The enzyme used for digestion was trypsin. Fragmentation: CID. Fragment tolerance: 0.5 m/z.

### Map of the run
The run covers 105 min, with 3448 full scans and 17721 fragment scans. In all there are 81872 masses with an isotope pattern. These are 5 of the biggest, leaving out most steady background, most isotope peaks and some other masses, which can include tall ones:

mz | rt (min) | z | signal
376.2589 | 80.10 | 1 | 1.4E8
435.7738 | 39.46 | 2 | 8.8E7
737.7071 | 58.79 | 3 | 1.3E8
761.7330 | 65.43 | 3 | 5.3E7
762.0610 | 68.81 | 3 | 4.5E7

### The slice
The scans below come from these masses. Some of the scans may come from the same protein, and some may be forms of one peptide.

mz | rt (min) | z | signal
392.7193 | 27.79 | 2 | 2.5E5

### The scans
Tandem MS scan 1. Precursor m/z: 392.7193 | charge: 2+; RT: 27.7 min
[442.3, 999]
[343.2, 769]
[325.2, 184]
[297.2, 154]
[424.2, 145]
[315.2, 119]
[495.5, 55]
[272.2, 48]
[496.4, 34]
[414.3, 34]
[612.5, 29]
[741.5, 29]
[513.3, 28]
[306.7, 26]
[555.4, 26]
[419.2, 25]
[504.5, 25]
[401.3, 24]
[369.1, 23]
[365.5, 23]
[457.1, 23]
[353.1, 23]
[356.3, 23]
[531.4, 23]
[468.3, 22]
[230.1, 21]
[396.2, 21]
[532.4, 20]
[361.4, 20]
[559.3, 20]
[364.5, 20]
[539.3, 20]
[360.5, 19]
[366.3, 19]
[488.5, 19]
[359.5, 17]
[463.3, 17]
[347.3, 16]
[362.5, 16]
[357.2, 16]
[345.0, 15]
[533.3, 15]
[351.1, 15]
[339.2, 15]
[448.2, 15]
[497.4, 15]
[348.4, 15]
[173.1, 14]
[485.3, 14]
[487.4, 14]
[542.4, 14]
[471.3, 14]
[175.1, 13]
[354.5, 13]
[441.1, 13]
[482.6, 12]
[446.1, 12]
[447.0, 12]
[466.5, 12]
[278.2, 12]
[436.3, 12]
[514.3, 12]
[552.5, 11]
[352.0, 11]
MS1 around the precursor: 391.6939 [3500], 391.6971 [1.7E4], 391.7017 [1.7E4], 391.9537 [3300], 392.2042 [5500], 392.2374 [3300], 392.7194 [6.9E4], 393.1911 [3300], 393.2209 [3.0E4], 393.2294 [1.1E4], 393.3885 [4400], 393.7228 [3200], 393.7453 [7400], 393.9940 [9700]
Leading candidate: GDGLVAPR (prob. 90%); alternatively ALADAAPR (prob. 5%)
More than one sequence is compatible with the scan.
What each peak is, taking the likeliest candidate:
[442.3, 999] y4
[343.2, 769] y3 or b4
[325.2, 184] b4-H2O
[297.2, 154] n/a
[424.2, 145] b5-H2O
[315.2, 119] a4
[495.5, 55] n/a
[272.2, 48] y2
[496.4, 34] n/a
[414.3, 34] a5
[612.5, 29] y6
[741.5, 29] n/a
[513.3, 28] b6
[306.7, 26] y6++
[555.4, 26] y5
[419.2, 25] n/a
[504.5, 25] n/a
[401.3, 24] n/a
[369.1, 23] n/a
[365.5, 23] n/a
[457.1, 23] n/a
[353.1, 23] n/a
[356.3, 23] n/a
[531.4, 23] n/a
[468.3, 22] n/a
[230.1, 21] b3
[396.2, 21] n/a
[532.4, 20] n/a
[361.4, 20] n/a
[559.3, 20] n/a
[364.5, 20] n/a
[539.3, 20] n/a
[360.5, 19] n/a
[366.3, 19] n/a
[488.5, 19] n/a
[359.5, 17] n/a
[463.3, 17] n/a
[347.3, 16] n/a
[362.5, 16] n/a
[357.2, 16] n/a
[345.0, 15] n/a
[533.3, 15] n/a
[351.1, 15] n/a
[339.2, 15] n/a
[448.2, 15] n/a
[497.4, 15] n/a
[348.4, 15] n/a
[173.1, 14] n/a
[485.3, 14] n/a
[487.4, 14] n/a
[542.4, 14] n/a
[471.3, 14] n/a
[175.1, 13] n/a
[354.5, 13] n/a
[441.1, 13] n/a
[482.6, 12] n/a
[446.1, 12] n/a
[447.0, 12] n/a
[466.5, 12] n/a
[278.2, 12] n/a
[436.3, 12] n/a
[514.3, 12] b6 M+1
[552.5, 11] n/a
[352.0, 11] n/a

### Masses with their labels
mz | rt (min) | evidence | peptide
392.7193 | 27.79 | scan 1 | GDGLVAPR